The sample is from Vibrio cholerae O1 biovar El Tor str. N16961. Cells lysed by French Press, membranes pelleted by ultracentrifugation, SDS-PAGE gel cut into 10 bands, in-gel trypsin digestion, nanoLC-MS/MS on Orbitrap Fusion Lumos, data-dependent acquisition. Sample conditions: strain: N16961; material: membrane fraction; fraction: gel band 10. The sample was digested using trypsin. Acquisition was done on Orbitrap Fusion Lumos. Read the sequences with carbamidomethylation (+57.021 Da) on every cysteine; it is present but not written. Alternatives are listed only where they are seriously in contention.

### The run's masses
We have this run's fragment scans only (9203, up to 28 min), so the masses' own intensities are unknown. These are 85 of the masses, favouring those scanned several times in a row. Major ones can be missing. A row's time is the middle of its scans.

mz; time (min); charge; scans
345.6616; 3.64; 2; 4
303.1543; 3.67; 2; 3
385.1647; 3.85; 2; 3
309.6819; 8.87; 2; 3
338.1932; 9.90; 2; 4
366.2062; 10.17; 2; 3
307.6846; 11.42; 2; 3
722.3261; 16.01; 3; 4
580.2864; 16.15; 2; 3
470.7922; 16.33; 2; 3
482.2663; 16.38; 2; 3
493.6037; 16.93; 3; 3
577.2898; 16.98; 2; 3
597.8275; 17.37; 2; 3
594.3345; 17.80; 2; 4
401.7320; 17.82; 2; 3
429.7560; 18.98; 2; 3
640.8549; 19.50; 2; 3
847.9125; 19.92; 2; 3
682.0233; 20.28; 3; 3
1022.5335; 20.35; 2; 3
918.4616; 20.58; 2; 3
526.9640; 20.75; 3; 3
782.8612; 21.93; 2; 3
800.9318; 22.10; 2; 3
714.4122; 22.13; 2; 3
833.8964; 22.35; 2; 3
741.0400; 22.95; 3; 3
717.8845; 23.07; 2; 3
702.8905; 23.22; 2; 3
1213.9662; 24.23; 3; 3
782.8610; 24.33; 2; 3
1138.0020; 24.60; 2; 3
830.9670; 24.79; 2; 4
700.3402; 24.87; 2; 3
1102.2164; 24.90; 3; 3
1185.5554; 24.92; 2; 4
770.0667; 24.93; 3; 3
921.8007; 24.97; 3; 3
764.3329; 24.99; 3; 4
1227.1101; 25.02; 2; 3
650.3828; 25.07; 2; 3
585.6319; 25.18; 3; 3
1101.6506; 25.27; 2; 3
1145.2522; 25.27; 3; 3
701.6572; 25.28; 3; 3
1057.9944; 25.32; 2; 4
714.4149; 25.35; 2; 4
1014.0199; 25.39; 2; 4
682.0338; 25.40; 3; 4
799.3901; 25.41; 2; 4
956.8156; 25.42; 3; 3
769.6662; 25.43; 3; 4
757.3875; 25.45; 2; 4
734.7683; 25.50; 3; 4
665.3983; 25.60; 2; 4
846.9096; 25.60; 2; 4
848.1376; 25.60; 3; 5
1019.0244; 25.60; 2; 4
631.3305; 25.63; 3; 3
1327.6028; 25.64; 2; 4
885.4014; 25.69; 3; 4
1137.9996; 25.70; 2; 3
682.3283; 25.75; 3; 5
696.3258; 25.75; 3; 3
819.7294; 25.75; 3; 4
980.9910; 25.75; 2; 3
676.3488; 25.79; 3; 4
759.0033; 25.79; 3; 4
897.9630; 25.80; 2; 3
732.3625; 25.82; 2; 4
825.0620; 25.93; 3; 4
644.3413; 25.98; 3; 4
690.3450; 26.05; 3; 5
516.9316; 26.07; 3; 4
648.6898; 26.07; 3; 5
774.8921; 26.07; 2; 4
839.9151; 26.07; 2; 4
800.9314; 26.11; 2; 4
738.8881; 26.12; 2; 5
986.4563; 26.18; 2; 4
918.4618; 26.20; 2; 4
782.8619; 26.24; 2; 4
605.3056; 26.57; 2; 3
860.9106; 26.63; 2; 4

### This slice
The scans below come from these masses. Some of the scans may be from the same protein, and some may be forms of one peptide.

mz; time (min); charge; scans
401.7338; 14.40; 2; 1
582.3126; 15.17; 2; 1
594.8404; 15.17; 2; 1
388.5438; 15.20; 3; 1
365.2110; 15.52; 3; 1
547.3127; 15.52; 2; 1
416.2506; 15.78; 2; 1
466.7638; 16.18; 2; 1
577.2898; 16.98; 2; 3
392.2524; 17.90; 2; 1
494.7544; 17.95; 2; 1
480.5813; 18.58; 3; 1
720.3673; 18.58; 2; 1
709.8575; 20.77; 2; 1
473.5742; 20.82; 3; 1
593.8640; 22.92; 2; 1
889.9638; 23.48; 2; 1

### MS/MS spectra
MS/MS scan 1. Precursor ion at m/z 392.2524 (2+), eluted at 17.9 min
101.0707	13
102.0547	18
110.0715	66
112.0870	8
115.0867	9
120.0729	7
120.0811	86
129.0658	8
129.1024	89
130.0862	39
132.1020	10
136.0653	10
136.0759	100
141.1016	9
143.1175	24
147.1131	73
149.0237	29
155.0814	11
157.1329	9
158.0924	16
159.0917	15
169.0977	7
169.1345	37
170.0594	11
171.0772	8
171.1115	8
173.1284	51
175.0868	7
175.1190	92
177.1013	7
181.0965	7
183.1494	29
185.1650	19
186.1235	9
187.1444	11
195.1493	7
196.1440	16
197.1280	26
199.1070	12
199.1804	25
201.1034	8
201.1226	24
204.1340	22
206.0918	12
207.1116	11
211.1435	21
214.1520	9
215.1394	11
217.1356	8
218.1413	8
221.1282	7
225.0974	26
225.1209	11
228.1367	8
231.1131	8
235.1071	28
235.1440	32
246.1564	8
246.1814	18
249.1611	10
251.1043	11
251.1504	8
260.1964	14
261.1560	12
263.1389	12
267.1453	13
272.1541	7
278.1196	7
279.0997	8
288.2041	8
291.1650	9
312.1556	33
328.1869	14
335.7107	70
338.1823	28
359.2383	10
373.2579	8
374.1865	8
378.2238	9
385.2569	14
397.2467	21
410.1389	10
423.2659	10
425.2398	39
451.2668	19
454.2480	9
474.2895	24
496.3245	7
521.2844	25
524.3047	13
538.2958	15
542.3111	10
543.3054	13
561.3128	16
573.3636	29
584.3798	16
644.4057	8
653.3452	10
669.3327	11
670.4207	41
Assignment: LPVDIVK
How sure: 0.98
Alternative assignments: none found
Fragment matches: 129.1024 y1-H2O, 130.0862 y1-NH3, 147.1131 y1, 183.1494 a2, 211.1435 b2, 246.1814 y2, 335.7107 y6^2, 397.2467 a4, 425.2398 b4, 474.2895 y4, 573.3636 y5, 670.4207 y6

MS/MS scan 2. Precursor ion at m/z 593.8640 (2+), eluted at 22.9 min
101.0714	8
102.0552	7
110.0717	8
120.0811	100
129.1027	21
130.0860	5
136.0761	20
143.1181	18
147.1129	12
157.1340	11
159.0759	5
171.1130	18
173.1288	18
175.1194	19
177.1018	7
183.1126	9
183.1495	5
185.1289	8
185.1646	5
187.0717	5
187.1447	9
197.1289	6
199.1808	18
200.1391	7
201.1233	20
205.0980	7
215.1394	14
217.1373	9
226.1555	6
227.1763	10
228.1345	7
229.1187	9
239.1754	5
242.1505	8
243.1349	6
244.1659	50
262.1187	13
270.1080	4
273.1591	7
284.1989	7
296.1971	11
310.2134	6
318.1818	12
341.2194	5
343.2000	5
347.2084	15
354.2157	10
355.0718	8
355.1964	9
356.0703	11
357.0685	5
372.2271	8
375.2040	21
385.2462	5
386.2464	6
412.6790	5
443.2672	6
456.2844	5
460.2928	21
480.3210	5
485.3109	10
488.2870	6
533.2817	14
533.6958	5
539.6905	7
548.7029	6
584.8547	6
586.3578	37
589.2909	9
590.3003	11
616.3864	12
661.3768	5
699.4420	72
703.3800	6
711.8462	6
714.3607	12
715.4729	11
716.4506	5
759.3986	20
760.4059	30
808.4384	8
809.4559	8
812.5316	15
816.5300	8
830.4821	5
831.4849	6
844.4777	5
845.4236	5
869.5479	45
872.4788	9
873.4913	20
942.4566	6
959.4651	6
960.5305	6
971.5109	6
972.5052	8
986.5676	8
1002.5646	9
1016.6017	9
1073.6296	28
Assignment: LGFGIITLQPK
How sure: 0.99
Alternative assignments: none found
Fragment matches: 101.0714 Q immonium, 120.0811 F immonium, 129.1027 y1-H2O, 130.0860 y1-NH3, 143.1181 a2, 147.1129 y1, 171.1130 b2, 226.1555 y2-H2O, 244.1659 y2, 262.1187 internal GFG, 284.1989 internal GII, 318.1818 b3, 341.2194 y6-H2O^2, 343.2000 internal TLQ, 347.2084 a4, 354.2157 y3-H2O, 355.1964 y3-NH3, 372.2271 y3, 375.2040 b4, 385.2462 internal GIIT, 456.2844 internal ITLQ, 460.2928 a5, 485.3109 y4, 488.2870 b5, 584.8547 parent-H2O^2, 586.3578 y5, 699.4420 y6, 812.5316 y7, 869.5479 y8, 1073.6296 y10

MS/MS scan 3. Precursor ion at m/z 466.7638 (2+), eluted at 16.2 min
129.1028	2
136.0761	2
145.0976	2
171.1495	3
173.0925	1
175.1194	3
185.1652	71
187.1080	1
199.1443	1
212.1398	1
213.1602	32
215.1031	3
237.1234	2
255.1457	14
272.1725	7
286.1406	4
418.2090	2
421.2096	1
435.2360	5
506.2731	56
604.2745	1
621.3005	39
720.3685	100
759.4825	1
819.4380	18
Assignment: IVVDAYPR
How sure: 0.99
Alternative assignments: none found
Fragment matches: 136.0761 Y immonium, 171.1495 internal VV-CO, 175.1194 y1, 185.1652 a2, 187.1080 internal VD-CO, 199.1443 internal VV, 213.1602 b2, 215.1031 internal VD, 255.1457 y2-NH3, 272.1725 y2, 286.1406 internal VDA, 418.2090 y3-NH3, 435.2360 y3, 506.2731 y4, 604.2745 y5-NH3, 621.3005 y5, 720.3685 y6, 819.4380 y7

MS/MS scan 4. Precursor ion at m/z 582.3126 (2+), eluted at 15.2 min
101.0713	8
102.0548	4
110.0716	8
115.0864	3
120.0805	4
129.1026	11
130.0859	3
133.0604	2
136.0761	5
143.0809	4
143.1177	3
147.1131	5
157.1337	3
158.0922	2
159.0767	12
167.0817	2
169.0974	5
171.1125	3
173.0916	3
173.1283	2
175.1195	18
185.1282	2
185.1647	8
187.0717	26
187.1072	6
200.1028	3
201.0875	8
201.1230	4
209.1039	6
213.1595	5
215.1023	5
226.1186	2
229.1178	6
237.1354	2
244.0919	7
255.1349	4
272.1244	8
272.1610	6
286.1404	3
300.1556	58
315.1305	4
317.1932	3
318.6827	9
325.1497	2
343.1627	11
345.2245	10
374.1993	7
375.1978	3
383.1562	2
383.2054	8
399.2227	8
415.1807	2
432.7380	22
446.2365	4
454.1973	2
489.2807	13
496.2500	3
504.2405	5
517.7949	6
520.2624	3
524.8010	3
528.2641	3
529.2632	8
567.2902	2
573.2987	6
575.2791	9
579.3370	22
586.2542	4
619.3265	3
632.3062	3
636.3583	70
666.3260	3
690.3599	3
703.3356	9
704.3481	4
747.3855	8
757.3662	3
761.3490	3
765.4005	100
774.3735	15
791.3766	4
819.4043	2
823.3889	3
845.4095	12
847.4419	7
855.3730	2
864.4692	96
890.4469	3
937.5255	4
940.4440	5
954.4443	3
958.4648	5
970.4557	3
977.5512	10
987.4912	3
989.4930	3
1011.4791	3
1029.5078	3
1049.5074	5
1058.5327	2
Assignment: DAIVEGPHGIR
How sure: 0.99
Alternative assignments: none found
Fragment matches: 102.0548 E immonium, 110.0716 H immonium, 143.1177 internal GI-CO, 157.1337 internal AI-CO, 158.0922 y1-NH3, 159.0767 a2, 171.1125 internal GI, 175.1195 y1, 185.1282 internal AI, 185.1647 internal IV-CO, 187.0717 b2, 201.1230 internal VE-CO, 213.1595 internal IV, 229.1178 internal VE, 272.1610 a3, 286.1404 internal VEG, 300.1556 b3, 318.6827 y6^2, 345.2245 y3, 374.1993 y7-H2O^2, 383.2054 y7^2, 399.2227 b4, 432.7380 y8^2, 489.2807 y9^2, 524.8010 y10^2, 528.2641 b5, 579.3370 y5, 619.3265 y6-NH3, 636.3583 y6, 747.3855 y7-H2O, 765.4005 y7, 819.4043 b8, 847.4419 y8-NH3, 864.4692 y8, 977.5512 y9

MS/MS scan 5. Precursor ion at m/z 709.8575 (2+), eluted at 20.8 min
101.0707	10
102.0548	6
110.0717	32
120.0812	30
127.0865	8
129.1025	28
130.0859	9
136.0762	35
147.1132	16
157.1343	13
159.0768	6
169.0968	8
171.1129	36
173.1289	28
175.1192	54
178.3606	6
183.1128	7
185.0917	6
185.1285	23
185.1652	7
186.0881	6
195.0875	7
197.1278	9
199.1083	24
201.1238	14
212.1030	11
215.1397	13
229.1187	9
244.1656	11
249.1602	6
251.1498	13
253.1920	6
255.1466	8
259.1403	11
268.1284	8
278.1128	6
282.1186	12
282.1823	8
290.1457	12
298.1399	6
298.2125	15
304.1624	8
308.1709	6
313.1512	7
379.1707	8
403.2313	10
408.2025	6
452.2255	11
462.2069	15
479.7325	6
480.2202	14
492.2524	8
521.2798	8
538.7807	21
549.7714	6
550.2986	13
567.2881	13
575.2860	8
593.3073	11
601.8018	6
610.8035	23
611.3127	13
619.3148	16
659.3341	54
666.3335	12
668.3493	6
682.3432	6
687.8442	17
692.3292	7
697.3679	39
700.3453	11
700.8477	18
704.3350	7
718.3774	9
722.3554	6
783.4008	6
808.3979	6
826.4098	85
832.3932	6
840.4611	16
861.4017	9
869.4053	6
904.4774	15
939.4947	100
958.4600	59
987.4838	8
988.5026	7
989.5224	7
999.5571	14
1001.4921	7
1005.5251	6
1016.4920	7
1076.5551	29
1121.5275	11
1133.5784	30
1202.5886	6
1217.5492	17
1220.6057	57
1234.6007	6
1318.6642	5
Assignment: TPSGHLEFFVER
How sure: 0.99
Alternative assignments: none found
Fragment matches: 102.0548 E immonium, 110.0717 H immonium, 120.0812 F immonium, 171.1129 a2, 175.1192 y1, 185.0917 internal PS, 195.0875 internal GH, 199.1083 b2, 201.1238 internal VE-CO, 229.1187 internal VE, 251.1498 internal HL, 268.1284 b3-H2O, 282.1186 internal SGH, 304.1624 y2, 308.1709 internal GHL, 379.1707 internal PSGH, 403.2313 y3, 452.2255 a5, 462.2069 b5-H2O, 480.2202 b5, 538.7807 y8^2, 550.2986 y4, 567.2881 y9^2, 593.3073 b6, 601.8018 y10-H2O^2, 610.8035 y10^2, 659.3341 y11^2, 697.3679 y5, 700.8477 parent-H2O^2, 704.3350 b7-H2O, 808.3979 y6-H2O, 826.4098 y6, 939.4947 y7, 1016.4920 b9, 1076.5551 y8, 1133.5784 y9, 1202.5886 y10-H2O, 1220.6057 y10

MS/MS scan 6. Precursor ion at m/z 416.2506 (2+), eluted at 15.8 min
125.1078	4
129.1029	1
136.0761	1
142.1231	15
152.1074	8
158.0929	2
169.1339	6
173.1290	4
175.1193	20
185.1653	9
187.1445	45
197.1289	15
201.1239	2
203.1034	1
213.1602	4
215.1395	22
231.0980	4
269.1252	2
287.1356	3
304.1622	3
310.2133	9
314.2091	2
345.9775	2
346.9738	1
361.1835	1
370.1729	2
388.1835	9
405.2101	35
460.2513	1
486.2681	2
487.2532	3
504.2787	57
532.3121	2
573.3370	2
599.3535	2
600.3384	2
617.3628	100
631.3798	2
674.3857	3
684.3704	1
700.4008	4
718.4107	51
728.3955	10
Assignment: LTLVTER
How sure: 0.99
Alternative assignments: none found
Fragment matches: 158.0929 y1-NH3, 173.1290 internal VT-CO, 175.1193 y1, 185.1653 internal LV-CO, 187.1445 a2, 197.1289 b2-H2O, 201.1239 internal VT, 203.1034 internal TE-CO, 213.1602 internal LV, 215.1395 b2, 231.0980 internal TE, 287.1356 y2-NH3, 304.1622 y2, 310.2133 b3-H2O, 314.2091 internal TLV, 388.1835 y3-NH3, 405.2101 y3, 486.2681 y4-H2O, 487.2532 y4-NH3, 504.2787 y4, 599.3535 y5-H2O, 600.3384 y5-NH3, 617.3628 y5, 700.4008 y6-H2O, 718.4107 y6

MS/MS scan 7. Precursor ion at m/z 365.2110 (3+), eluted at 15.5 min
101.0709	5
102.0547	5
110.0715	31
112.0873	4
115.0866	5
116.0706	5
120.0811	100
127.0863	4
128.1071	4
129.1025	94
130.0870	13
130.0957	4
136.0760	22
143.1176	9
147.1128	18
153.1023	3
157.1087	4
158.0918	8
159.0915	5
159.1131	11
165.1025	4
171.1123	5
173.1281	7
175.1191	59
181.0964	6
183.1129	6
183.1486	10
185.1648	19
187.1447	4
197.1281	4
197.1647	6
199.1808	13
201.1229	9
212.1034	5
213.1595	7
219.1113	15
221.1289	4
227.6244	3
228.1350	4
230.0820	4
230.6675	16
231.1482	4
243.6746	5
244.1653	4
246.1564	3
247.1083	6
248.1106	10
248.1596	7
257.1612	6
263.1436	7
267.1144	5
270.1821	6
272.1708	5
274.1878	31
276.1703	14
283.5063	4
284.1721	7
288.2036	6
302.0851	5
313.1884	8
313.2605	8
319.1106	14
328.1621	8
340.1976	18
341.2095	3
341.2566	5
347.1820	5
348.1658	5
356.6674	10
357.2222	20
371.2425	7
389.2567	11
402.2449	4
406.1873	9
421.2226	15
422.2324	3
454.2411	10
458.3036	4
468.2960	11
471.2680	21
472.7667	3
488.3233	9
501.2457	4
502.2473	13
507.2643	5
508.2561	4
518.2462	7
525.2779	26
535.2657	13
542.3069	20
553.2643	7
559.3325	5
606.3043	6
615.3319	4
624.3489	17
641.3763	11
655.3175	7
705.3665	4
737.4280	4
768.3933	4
Assignment: FKIVANM[+15.9949]VR
How sure: 0.99
Alternative assignments: none found
Fragment matches: 112.0873 R-NH3 immonium, 120.0811 F immonium, 157.1087 y1-H2O, 158.0918 y1-NH3, 175.1191 y1, 257.1612 y2-NH3, 274.1878 y2, 276.1703 b2, 341.2566 internal KIV, 357.2222 y3-CH4SO, 371.2425 b3-H2O, 389.2567 b3, 421.2226 y3, 471.2680 y4-CH4SO, 488.3233 b4, 535.2657 y4, 542.3069 y5-CH4SO, 606.3043 y5, 641.3763 y6-CH4SO, 705.3665 y6

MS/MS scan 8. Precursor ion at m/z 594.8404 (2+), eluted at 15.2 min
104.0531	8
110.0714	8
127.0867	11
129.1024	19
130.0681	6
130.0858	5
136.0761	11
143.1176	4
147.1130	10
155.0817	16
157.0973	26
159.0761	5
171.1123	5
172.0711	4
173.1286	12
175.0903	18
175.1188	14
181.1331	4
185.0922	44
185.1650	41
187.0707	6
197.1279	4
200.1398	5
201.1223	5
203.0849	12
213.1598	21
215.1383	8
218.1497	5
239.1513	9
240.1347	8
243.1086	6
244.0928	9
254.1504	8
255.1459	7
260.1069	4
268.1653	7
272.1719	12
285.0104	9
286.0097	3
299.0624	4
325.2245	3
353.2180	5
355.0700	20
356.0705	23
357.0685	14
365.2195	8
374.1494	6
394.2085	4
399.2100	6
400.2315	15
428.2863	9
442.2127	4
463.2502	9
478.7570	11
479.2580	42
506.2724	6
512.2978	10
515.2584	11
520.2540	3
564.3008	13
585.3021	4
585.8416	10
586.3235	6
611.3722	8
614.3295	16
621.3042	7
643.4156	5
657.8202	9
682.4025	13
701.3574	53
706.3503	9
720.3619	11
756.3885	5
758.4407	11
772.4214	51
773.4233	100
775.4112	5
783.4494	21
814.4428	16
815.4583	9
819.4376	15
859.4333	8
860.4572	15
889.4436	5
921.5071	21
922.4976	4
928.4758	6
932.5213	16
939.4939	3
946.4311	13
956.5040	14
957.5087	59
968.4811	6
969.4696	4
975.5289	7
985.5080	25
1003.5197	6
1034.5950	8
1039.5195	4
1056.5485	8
Relative to scan 3, the neutral mass is about 256.15 Da heavier. Recurring here: that scan's y1, y2, y4, y5, y6 and y7.
Assignment: QKIVVDAYPR
How sure: 0.90
Alternative assignments: none found
Fragment matches: 136.0761 Y immonium, 175.1188 y1, 239.1513 b2-H2O, 240.1347 b2-NH3, 255.1459 y2-NH3, 272.1719 y2, 353.2180 b3-NH3, 506.2724 y4, 585.8416 parent-H2O^2, 586.3235 parent-NH3^2, 621.3042 y5, 720.3619 y6, 819.4376 y7, 932.5213 y8
Likely interfering peptide: DAGYTAVISHR (2+), giving 187.0707 b2, 244.0928 b3, 399.2100 y3, 512.2978 y4, 682.4025 y6, 783.4494 y7

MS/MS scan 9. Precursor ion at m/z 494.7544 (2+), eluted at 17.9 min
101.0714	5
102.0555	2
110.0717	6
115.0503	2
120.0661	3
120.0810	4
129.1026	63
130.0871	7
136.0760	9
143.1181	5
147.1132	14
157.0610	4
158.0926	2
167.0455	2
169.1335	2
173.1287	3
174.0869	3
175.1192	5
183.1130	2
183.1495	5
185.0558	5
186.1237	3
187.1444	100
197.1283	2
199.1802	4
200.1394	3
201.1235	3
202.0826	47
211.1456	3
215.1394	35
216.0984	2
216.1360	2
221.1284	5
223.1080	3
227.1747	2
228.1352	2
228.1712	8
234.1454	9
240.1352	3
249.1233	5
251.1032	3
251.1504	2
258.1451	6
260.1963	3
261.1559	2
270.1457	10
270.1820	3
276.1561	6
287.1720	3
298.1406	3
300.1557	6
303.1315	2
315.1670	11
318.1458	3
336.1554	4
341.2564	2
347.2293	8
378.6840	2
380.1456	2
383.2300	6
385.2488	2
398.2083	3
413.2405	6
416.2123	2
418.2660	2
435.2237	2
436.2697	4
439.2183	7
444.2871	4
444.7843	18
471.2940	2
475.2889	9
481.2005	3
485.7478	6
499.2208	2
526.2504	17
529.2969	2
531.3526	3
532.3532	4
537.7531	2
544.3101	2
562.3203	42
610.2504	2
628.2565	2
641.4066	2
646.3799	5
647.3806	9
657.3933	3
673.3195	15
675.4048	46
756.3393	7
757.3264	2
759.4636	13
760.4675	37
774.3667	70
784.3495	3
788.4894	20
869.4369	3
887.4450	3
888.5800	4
Assignment: TLTFSYEK
How sure: 0.99
Alternative assignments: none found
Fragment matches: 102.0555 E immonium, 120.0810 F immonium, 129.1026 y1-H2O, 130.0871 y1-NH3, 136.0760 Y immonium, 147.1132 y1, 187.1444 a2, 197.1283 b2-H2O, 215.1394 b2, 258.1451 y2-H2O, 276.1561 y2, 318.1458 internal TFS-H2O, 336.1554 internal TFS, 378.6840 y6-H2O^2, 380.1456 internal SYE, 435.2237 y7-H2O^2, 439.2183 y3, 485.7478 parent-H2O^2, 499.2208 internal TFSY, 526.2504 y4, 673.3195 y5, 774.3667 y6, 869.4369 y7-H2O, 887.4450 y7
Likely interfering peptide: VKLDALISK (2+), giving 228.1712 b2, 234.1454 y2, 341.2564 b3, 347.2293 y3, 531.3526 y5, 646.3799 y6, 759.4636 y7

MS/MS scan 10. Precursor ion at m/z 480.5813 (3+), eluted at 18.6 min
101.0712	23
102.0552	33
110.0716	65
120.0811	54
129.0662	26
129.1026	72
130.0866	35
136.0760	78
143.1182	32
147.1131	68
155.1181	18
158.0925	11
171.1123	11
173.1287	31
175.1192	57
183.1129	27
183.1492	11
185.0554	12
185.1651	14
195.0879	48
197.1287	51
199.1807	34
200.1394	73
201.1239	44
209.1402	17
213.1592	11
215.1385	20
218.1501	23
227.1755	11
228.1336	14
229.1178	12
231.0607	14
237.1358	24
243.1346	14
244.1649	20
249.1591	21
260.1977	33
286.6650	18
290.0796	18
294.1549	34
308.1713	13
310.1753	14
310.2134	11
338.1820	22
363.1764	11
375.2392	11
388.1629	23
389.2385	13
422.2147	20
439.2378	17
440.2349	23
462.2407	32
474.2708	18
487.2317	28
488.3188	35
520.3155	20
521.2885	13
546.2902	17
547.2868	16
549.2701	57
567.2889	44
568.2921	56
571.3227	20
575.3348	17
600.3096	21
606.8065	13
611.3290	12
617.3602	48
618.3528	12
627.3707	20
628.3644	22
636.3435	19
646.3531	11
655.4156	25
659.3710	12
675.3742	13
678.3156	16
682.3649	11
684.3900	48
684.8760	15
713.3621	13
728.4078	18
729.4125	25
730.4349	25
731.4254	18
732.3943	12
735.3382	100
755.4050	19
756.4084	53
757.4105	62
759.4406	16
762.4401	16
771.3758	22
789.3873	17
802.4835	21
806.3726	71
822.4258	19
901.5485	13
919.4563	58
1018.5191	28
Assignment: NLGHVLAGECELK
How sure: 0.99
Alternative assignments: none found
Fragment matches: 102.0552 E immonium, 110.0716 H immonium, 129.1026 y1-H2O, 130.0866 y1-NH3, 147.1131 y1, 200.1394 a2, 228.1336 b2, 260.1977 y2, 294.1549 internal GHV, 308.1713 internal LGH, 389.2385 y3, 422.2147 b4, 521.2885 b5, 549.2701 y4, 606.8065 y11^2, 678.3156 y5, 735.3382 y6, 806.3726 y7, 919.4563 y8, 1018.5191 y9

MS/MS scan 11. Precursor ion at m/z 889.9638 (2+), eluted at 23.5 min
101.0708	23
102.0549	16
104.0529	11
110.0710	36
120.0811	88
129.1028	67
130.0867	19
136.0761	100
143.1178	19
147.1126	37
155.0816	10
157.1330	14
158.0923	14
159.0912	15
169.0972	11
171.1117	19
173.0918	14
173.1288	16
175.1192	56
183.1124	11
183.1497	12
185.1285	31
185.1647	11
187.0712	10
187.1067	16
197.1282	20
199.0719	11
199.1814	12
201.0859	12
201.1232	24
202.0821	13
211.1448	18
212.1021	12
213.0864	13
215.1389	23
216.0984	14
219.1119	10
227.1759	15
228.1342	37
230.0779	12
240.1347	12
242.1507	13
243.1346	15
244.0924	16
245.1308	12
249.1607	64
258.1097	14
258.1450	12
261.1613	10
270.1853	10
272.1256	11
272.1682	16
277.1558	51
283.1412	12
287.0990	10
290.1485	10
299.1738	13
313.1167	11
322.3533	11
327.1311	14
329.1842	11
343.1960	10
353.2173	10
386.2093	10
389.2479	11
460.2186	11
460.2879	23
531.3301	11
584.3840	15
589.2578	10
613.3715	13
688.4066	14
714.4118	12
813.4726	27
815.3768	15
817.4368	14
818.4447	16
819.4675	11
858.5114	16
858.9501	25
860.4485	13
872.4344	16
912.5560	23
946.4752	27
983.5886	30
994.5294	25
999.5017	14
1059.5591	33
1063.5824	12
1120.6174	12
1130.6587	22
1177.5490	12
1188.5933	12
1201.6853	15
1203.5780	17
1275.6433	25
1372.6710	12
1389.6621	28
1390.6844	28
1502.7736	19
Assignment: IYINSELEEIDTALR
How sure: 0.99
Alternative assignments: none found
Fragment matches: 102.0549 E immonium, 136.0761 Y immonium, 158.0923 y1-NH3, 175.1192 y1, 249.1607 a2, 277.1558 b2, 460.2879 y4, 688.4066 y6, 817.4368 y7, 946.4752 y8, 1059.5591 y9, 1188.5933 y10, 1275.6433 y11, 1372.6710 y12-NH3, 1389.6621 y12, 1502.7736 y13
Likely interfering peptide: KTVAAIAAGDKEAATAAFAVVTPILDR (3+), giving 290.1485 y2, 613.3715 y5, 714.4118 y6, 912.5560 y8, 983.5886 y9, 1130.6587 y10

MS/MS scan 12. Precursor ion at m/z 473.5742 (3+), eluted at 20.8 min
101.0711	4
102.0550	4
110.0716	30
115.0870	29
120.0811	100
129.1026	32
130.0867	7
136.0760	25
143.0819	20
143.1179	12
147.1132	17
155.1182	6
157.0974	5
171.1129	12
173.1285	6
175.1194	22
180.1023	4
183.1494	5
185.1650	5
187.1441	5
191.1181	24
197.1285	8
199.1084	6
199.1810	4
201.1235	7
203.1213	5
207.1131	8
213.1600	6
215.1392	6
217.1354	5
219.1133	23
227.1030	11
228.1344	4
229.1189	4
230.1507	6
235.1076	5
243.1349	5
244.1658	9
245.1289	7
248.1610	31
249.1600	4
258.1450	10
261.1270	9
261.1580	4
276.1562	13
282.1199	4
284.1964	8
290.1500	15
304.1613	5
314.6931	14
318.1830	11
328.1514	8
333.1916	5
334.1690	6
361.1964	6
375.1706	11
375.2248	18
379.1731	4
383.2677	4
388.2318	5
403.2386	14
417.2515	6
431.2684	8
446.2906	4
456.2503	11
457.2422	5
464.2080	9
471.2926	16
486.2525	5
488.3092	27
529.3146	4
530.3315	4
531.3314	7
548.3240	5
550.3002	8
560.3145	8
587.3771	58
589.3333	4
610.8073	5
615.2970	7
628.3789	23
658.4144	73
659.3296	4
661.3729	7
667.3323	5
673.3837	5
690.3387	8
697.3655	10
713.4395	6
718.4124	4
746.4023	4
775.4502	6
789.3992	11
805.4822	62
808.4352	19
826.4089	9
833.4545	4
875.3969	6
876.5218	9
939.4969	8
The same neutral mass as scan 5, in a different charge state and at about the same time. Recurring here: that scan's y1, y2, y4, y5, y6, y7, y10^2 and y11^2.
Assignment: TPSGHLEFFVER
How sure: 0.99
Alternative assignments: none found
Fragment matches: 102.0550 E immonium, 110.0716 H immonium, 120.0811 F immonium, 171.1129 a2, 175.1194 y1, 199.1084 b2, 258.1450 a3, 304.1613 y2, 550.3002 y4, 610.8073 y10^2, 659.3296 y11^2, 697.3655 y5, 826.4089 y6, 939.4969 y7
Likely interfering peptide: AAFAVLVEK (2+), giving 143.0819 b2, 147.1132 y1, 276.1562 y2, 290.1500 b3, 375.2248 y3, 488.3092 y4, 587.3771 y5, 658.4144 y6, 805.4822 y7, 876.5218 y8

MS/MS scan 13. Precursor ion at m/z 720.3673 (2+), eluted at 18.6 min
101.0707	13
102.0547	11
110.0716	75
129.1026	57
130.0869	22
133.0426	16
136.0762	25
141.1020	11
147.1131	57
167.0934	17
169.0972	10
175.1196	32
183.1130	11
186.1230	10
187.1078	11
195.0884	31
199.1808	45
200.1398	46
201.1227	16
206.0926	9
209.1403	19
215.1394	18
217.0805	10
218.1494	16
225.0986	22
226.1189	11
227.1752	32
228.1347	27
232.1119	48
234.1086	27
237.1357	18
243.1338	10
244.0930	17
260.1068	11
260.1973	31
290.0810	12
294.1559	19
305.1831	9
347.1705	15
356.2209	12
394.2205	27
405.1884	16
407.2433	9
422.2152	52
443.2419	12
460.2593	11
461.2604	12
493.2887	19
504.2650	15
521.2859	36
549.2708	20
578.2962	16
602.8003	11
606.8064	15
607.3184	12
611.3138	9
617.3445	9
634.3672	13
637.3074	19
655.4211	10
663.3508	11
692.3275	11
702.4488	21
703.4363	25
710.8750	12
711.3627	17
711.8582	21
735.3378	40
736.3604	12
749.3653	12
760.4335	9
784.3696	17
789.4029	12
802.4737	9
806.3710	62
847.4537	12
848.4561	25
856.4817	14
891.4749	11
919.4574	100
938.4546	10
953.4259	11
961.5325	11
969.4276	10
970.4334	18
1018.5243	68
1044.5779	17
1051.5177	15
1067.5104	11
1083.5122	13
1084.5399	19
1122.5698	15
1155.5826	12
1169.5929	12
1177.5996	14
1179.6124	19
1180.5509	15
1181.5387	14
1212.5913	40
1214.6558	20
The same neutral mass as scan 10, in a different charge state and at about the same time. The peaks in common include that scan's y1, y2, y4, y6, y7, y8, y9 and y11^2.
Assignment: NLGHVLAGECELK
How sure: 0.99
Alternative assignments: none found
Fragment matches: 102.0547 E immonium, 110.0716 H immonium, 129.1026 y1-H2O, 130.0869 y1-NH3, 133.0426 C(cam) immonium, 147.1131 y1, 167.0934 internal GH-CO, 195.0884 internal GH, 200.1398 a2, 209.1403 internal HV-CO, 215.1394 internal EL-CO, 228.1347 b2, 237.1357 internal HV, 243.1338 internal EL, 260.1973 y2, 290.0810 internal EC, 294.1559 internal GHV, 394.2205 a4, 405.1884 b4-NH3, 407.2433 internal LGHV, 422.2152 b4, 493.2887 a5, 521.2859 b5, 549.2708 y4, 578.2962 y10^2, 606.8064 y11^2, 617.3445 b6-NH3, 634.3672 b6, 663.3508 y12^2, 711.3627 parent-H2O^2, 711.8582 parent-NH3^2, 735.3378 y6, 806.3710 y7, 891.4749 b9, 919.4574 y8, 1018.5243 y9, 1155.5826 y10, 1180.5509 b11

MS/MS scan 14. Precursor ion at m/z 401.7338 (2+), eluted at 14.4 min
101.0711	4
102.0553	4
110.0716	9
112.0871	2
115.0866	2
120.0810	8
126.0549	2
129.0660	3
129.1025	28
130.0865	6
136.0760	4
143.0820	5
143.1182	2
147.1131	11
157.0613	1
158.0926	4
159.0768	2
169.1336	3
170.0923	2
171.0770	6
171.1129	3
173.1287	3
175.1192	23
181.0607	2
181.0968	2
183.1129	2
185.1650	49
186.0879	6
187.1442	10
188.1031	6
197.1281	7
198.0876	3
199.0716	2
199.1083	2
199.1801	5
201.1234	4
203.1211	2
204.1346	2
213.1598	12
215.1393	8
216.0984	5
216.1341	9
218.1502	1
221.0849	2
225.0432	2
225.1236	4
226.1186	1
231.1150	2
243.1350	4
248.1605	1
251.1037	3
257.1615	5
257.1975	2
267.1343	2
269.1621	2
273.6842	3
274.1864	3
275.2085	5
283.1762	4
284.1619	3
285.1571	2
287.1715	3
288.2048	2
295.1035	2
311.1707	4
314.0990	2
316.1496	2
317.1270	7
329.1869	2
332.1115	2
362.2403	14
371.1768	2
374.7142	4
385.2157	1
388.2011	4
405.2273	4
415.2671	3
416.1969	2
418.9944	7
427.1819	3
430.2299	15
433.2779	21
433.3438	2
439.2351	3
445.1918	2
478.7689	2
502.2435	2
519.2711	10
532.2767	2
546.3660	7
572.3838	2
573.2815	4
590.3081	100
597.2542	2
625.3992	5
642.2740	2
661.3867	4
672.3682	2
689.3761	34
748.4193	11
Assignment: IVANMVR
How sure: 0.99
Alternative assignments: none found
Fragment matches: 112.0871 R-NH3 immonium, 143.1182 internal VA-CO, 158.0926 y1-NH3, 171.1129 internal VA, 175.1192 y1, 185.1650 a2, 186.0879 internal AN, 203.1211 internal MV-CO, 213.1598 b2, 231.1150 internal MV, 257.1615 y2-NH3, 274.1864 y2, 285.1571 internal VAN, 317.1270 internal ANM, 388.2011 y3-NH3, 405.2273 y3, 416.1969 internal VANM, 502.2435 y4-NH3, 519.2711 y4, 573.2815 y5-NH3, 590.3081 y5, 689.3761 y6
Likely interfering peptide: NTIESDLASKK (3+), giving 147.1131 y1, 216.0984 b2, 275.2085 y2, 362.2403 y3, 433.2779 y4, 661.3867 y6, 748.4193 y7

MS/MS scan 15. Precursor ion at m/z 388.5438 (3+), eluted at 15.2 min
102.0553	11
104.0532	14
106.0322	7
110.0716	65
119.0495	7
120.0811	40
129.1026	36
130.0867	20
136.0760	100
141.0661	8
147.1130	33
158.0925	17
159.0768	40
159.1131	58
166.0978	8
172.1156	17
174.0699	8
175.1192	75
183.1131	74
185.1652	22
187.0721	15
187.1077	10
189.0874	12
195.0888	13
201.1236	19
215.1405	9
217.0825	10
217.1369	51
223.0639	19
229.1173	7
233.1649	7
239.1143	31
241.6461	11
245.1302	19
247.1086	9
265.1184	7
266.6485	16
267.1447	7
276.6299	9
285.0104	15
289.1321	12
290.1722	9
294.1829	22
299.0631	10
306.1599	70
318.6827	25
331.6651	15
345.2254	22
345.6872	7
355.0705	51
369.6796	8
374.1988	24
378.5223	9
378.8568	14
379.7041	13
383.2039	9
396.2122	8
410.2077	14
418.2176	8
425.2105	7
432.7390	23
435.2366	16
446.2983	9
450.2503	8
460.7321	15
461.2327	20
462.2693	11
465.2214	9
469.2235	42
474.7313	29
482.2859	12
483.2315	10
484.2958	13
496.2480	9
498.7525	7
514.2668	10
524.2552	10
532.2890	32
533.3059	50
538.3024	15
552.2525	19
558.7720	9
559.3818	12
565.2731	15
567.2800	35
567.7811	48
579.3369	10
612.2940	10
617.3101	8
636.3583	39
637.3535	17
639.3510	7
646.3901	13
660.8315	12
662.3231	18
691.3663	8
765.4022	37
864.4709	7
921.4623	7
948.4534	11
Same neutral mass as scan 4, at another charge and at about the same time. Shared peaks include that scan's y3, y5, y6, y6^2, y7, y7^2, y8 and y8^2.
Assignment: DAIVEGPHGIR
How sure: 0.99
Alternative assignments: none found
Fragment matches: 102.0553 E immonium, 110.0716 H immonium, 158.0925 y1-NH3, 159.0768 a2, 175.1192 y1, 187.0721 b2, 241.6461 y4^2, 290.1722 y5^2, 318.6827 y6^2, 345.2254 y3, 374.1988 y7-H2O^2, 383.2039 y7^2, 410.2077 b8^2, 432.7390 y8^2, 482.2859 y4, 567.2800 b6-H2O, 579.3369 y5, 636.3583 y6, 765.4022 y7, 864.4709 y8

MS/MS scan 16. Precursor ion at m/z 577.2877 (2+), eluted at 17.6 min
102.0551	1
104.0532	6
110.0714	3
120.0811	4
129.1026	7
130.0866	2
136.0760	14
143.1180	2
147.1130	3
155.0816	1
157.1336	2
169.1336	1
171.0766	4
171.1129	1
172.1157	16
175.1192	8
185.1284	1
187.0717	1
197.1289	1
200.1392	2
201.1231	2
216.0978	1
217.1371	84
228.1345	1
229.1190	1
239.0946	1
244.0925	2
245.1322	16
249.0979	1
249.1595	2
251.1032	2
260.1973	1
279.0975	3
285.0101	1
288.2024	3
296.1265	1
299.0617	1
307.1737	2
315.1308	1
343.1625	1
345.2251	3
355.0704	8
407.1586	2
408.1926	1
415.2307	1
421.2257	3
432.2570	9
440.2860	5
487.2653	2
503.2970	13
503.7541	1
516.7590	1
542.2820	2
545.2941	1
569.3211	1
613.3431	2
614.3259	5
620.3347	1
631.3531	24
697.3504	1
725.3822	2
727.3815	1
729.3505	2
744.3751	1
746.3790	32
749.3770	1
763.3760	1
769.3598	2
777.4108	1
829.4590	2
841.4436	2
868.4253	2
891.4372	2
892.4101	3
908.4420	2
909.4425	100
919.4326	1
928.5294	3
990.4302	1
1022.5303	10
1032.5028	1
Assignment: MIYDQASGLR
How sure: 0.99
Alternative assignments: none found
Fragment matches: 104.0532 M immonium, 136.0760 Y immonium, 143.1180 internal GL-CO, 171.1129 internal GL, 175.1192 y1, 216.0978 internal ASG, 217.1371 a2, 244.0925 internal DQ, 245.1322 b2, 251.1032 internal YD-CO, 279.0975 internal YD, 288.2024 y2, 307.1737 y6-H2O^2, 315.1308 internal DQA, 345.2251 y3, 407.1586 internal YDQ, 408.1926 b3, 415.2307 y4-NH3, 432.2570 y4, 503.2970 y5, 613.3431 y6-H2O, 614.3259 y6-NH3, 631.3531 y6, 729.3505 y7-NH3, 746.3790 y7, 891.4372 y8-H2O, 892.4101 y8-NH3, 909.4425 y8, 1022.5303 y9

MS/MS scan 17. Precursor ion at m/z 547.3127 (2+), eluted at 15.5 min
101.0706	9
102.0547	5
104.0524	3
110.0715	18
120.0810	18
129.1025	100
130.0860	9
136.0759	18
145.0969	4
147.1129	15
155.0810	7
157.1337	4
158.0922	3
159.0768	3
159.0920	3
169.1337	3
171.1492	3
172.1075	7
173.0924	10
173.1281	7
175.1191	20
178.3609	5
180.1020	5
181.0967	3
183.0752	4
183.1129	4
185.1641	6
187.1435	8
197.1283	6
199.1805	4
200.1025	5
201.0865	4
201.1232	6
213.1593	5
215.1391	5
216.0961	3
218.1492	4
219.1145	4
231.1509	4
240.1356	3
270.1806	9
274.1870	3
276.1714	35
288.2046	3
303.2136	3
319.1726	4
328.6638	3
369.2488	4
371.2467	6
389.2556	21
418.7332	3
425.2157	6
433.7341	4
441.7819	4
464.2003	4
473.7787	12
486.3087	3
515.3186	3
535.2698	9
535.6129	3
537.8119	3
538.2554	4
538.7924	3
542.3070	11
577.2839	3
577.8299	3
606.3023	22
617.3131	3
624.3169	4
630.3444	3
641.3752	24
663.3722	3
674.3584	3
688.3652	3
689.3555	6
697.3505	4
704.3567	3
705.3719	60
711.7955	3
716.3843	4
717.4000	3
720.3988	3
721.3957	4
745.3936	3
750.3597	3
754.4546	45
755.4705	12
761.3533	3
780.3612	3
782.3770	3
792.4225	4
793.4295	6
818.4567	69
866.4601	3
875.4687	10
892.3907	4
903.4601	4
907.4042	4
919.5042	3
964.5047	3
Same neutral mass as scan 7, in a different charge state and at about the same time. Recurring here: that scan's b2, b3, y1, y2, y4, y5 and y6.
Assignment: FKIVANM[+15.9949]VR
How sure: 0.99
Alternative assignments: none found
Fragment matches: 104.0524 M immonium, 120.0810 F immonium, 158.0922 y1-NH3, 175.1191 y1, 274.1870 y2, 276.1714 b2, 371.2467 b3-H2O, 389.2556 b3, 441.7819 y8-CH4SO^2, 473.7787 y8^2, 535.2698 y4, 542.3070 y5-CH4SO, 606.3023 y5, 641.3752 y6-CH4SO, 705.3719 y6, 754.4546 y7-CH4SO, 818.4567 y7, 919.5042 b8

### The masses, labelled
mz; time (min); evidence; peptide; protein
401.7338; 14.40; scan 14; IVANMVR; MinD-related protein (Q9KQD3)
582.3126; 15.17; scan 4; DAIVEGPHGIR; MinD-related protein (Q9KQD3)
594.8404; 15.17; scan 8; QKIVVDAYPR; MinD-related protein (Q9KQD3)
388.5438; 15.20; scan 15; DAIVEGPHGIR; MinD-related protein (Q9KQD3)
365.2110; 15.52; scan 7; FKIVANM[+15.9949]VR; MinD-related protein (Q9KQD3)
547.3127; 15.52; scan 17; FKIVANM[+15.9949]VR; MinD-related protein (Q9KQD3)
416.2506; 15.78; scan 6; LTLVTER; MinD-related protein (Q9KQD3)
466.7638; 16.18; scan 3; IVVDAYPR; MinD-related protein (Q9KQD3)
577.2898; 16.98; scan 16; MIYDQASGLR; MinD-related protein (Q9KQD3)
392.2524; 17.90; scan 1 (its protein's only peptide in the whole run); LPVDIVK; Sensory box/GGDEF family protein (Q9KVR7) (rests on one peptide)
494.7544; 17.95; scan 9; TLTFSYEK; DUF2960 domain-containing protein (Q9KRV3)
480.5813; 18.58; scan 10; NLGHVLAGECELK; MinD-related protein (Q9KQD3)
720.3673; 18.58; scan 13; NLGHVLAGECELK; MinD-related protein (Q9KQD3)
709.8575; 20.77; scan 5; TPSGHLEFFVER; MinD-related protein (Q9KQD3)
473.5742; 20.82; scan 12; TPSGHLEFFVER; MinD-related protein (Q9KQD3)
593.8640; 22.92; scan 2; LGFGIITLQPK; DUF2960 domain-containing protein (Q9KRV3)
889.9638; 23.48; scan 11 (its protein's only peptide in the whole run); IYINSELEEIDTALR; rsmH (rests on one peptide)

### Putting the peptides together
- Scans 2 and 9: 2 peptides of DUF2960 domain-containing protein (VC_1531, Q9KRV3). These scans cover residues 15-22 and 68-78 of its 91 residues.
- Scans 3, 4, 5, 6, 7, 8, 10, 12, 13, 14, 15, 16 and 17: 9 peptides of MinD-related protein (VC_2067, Q9KQD3). These scans cover residues 23-32, 95-118, 206-214, 226-232, 257-266 and 288-299 of its 313 residues.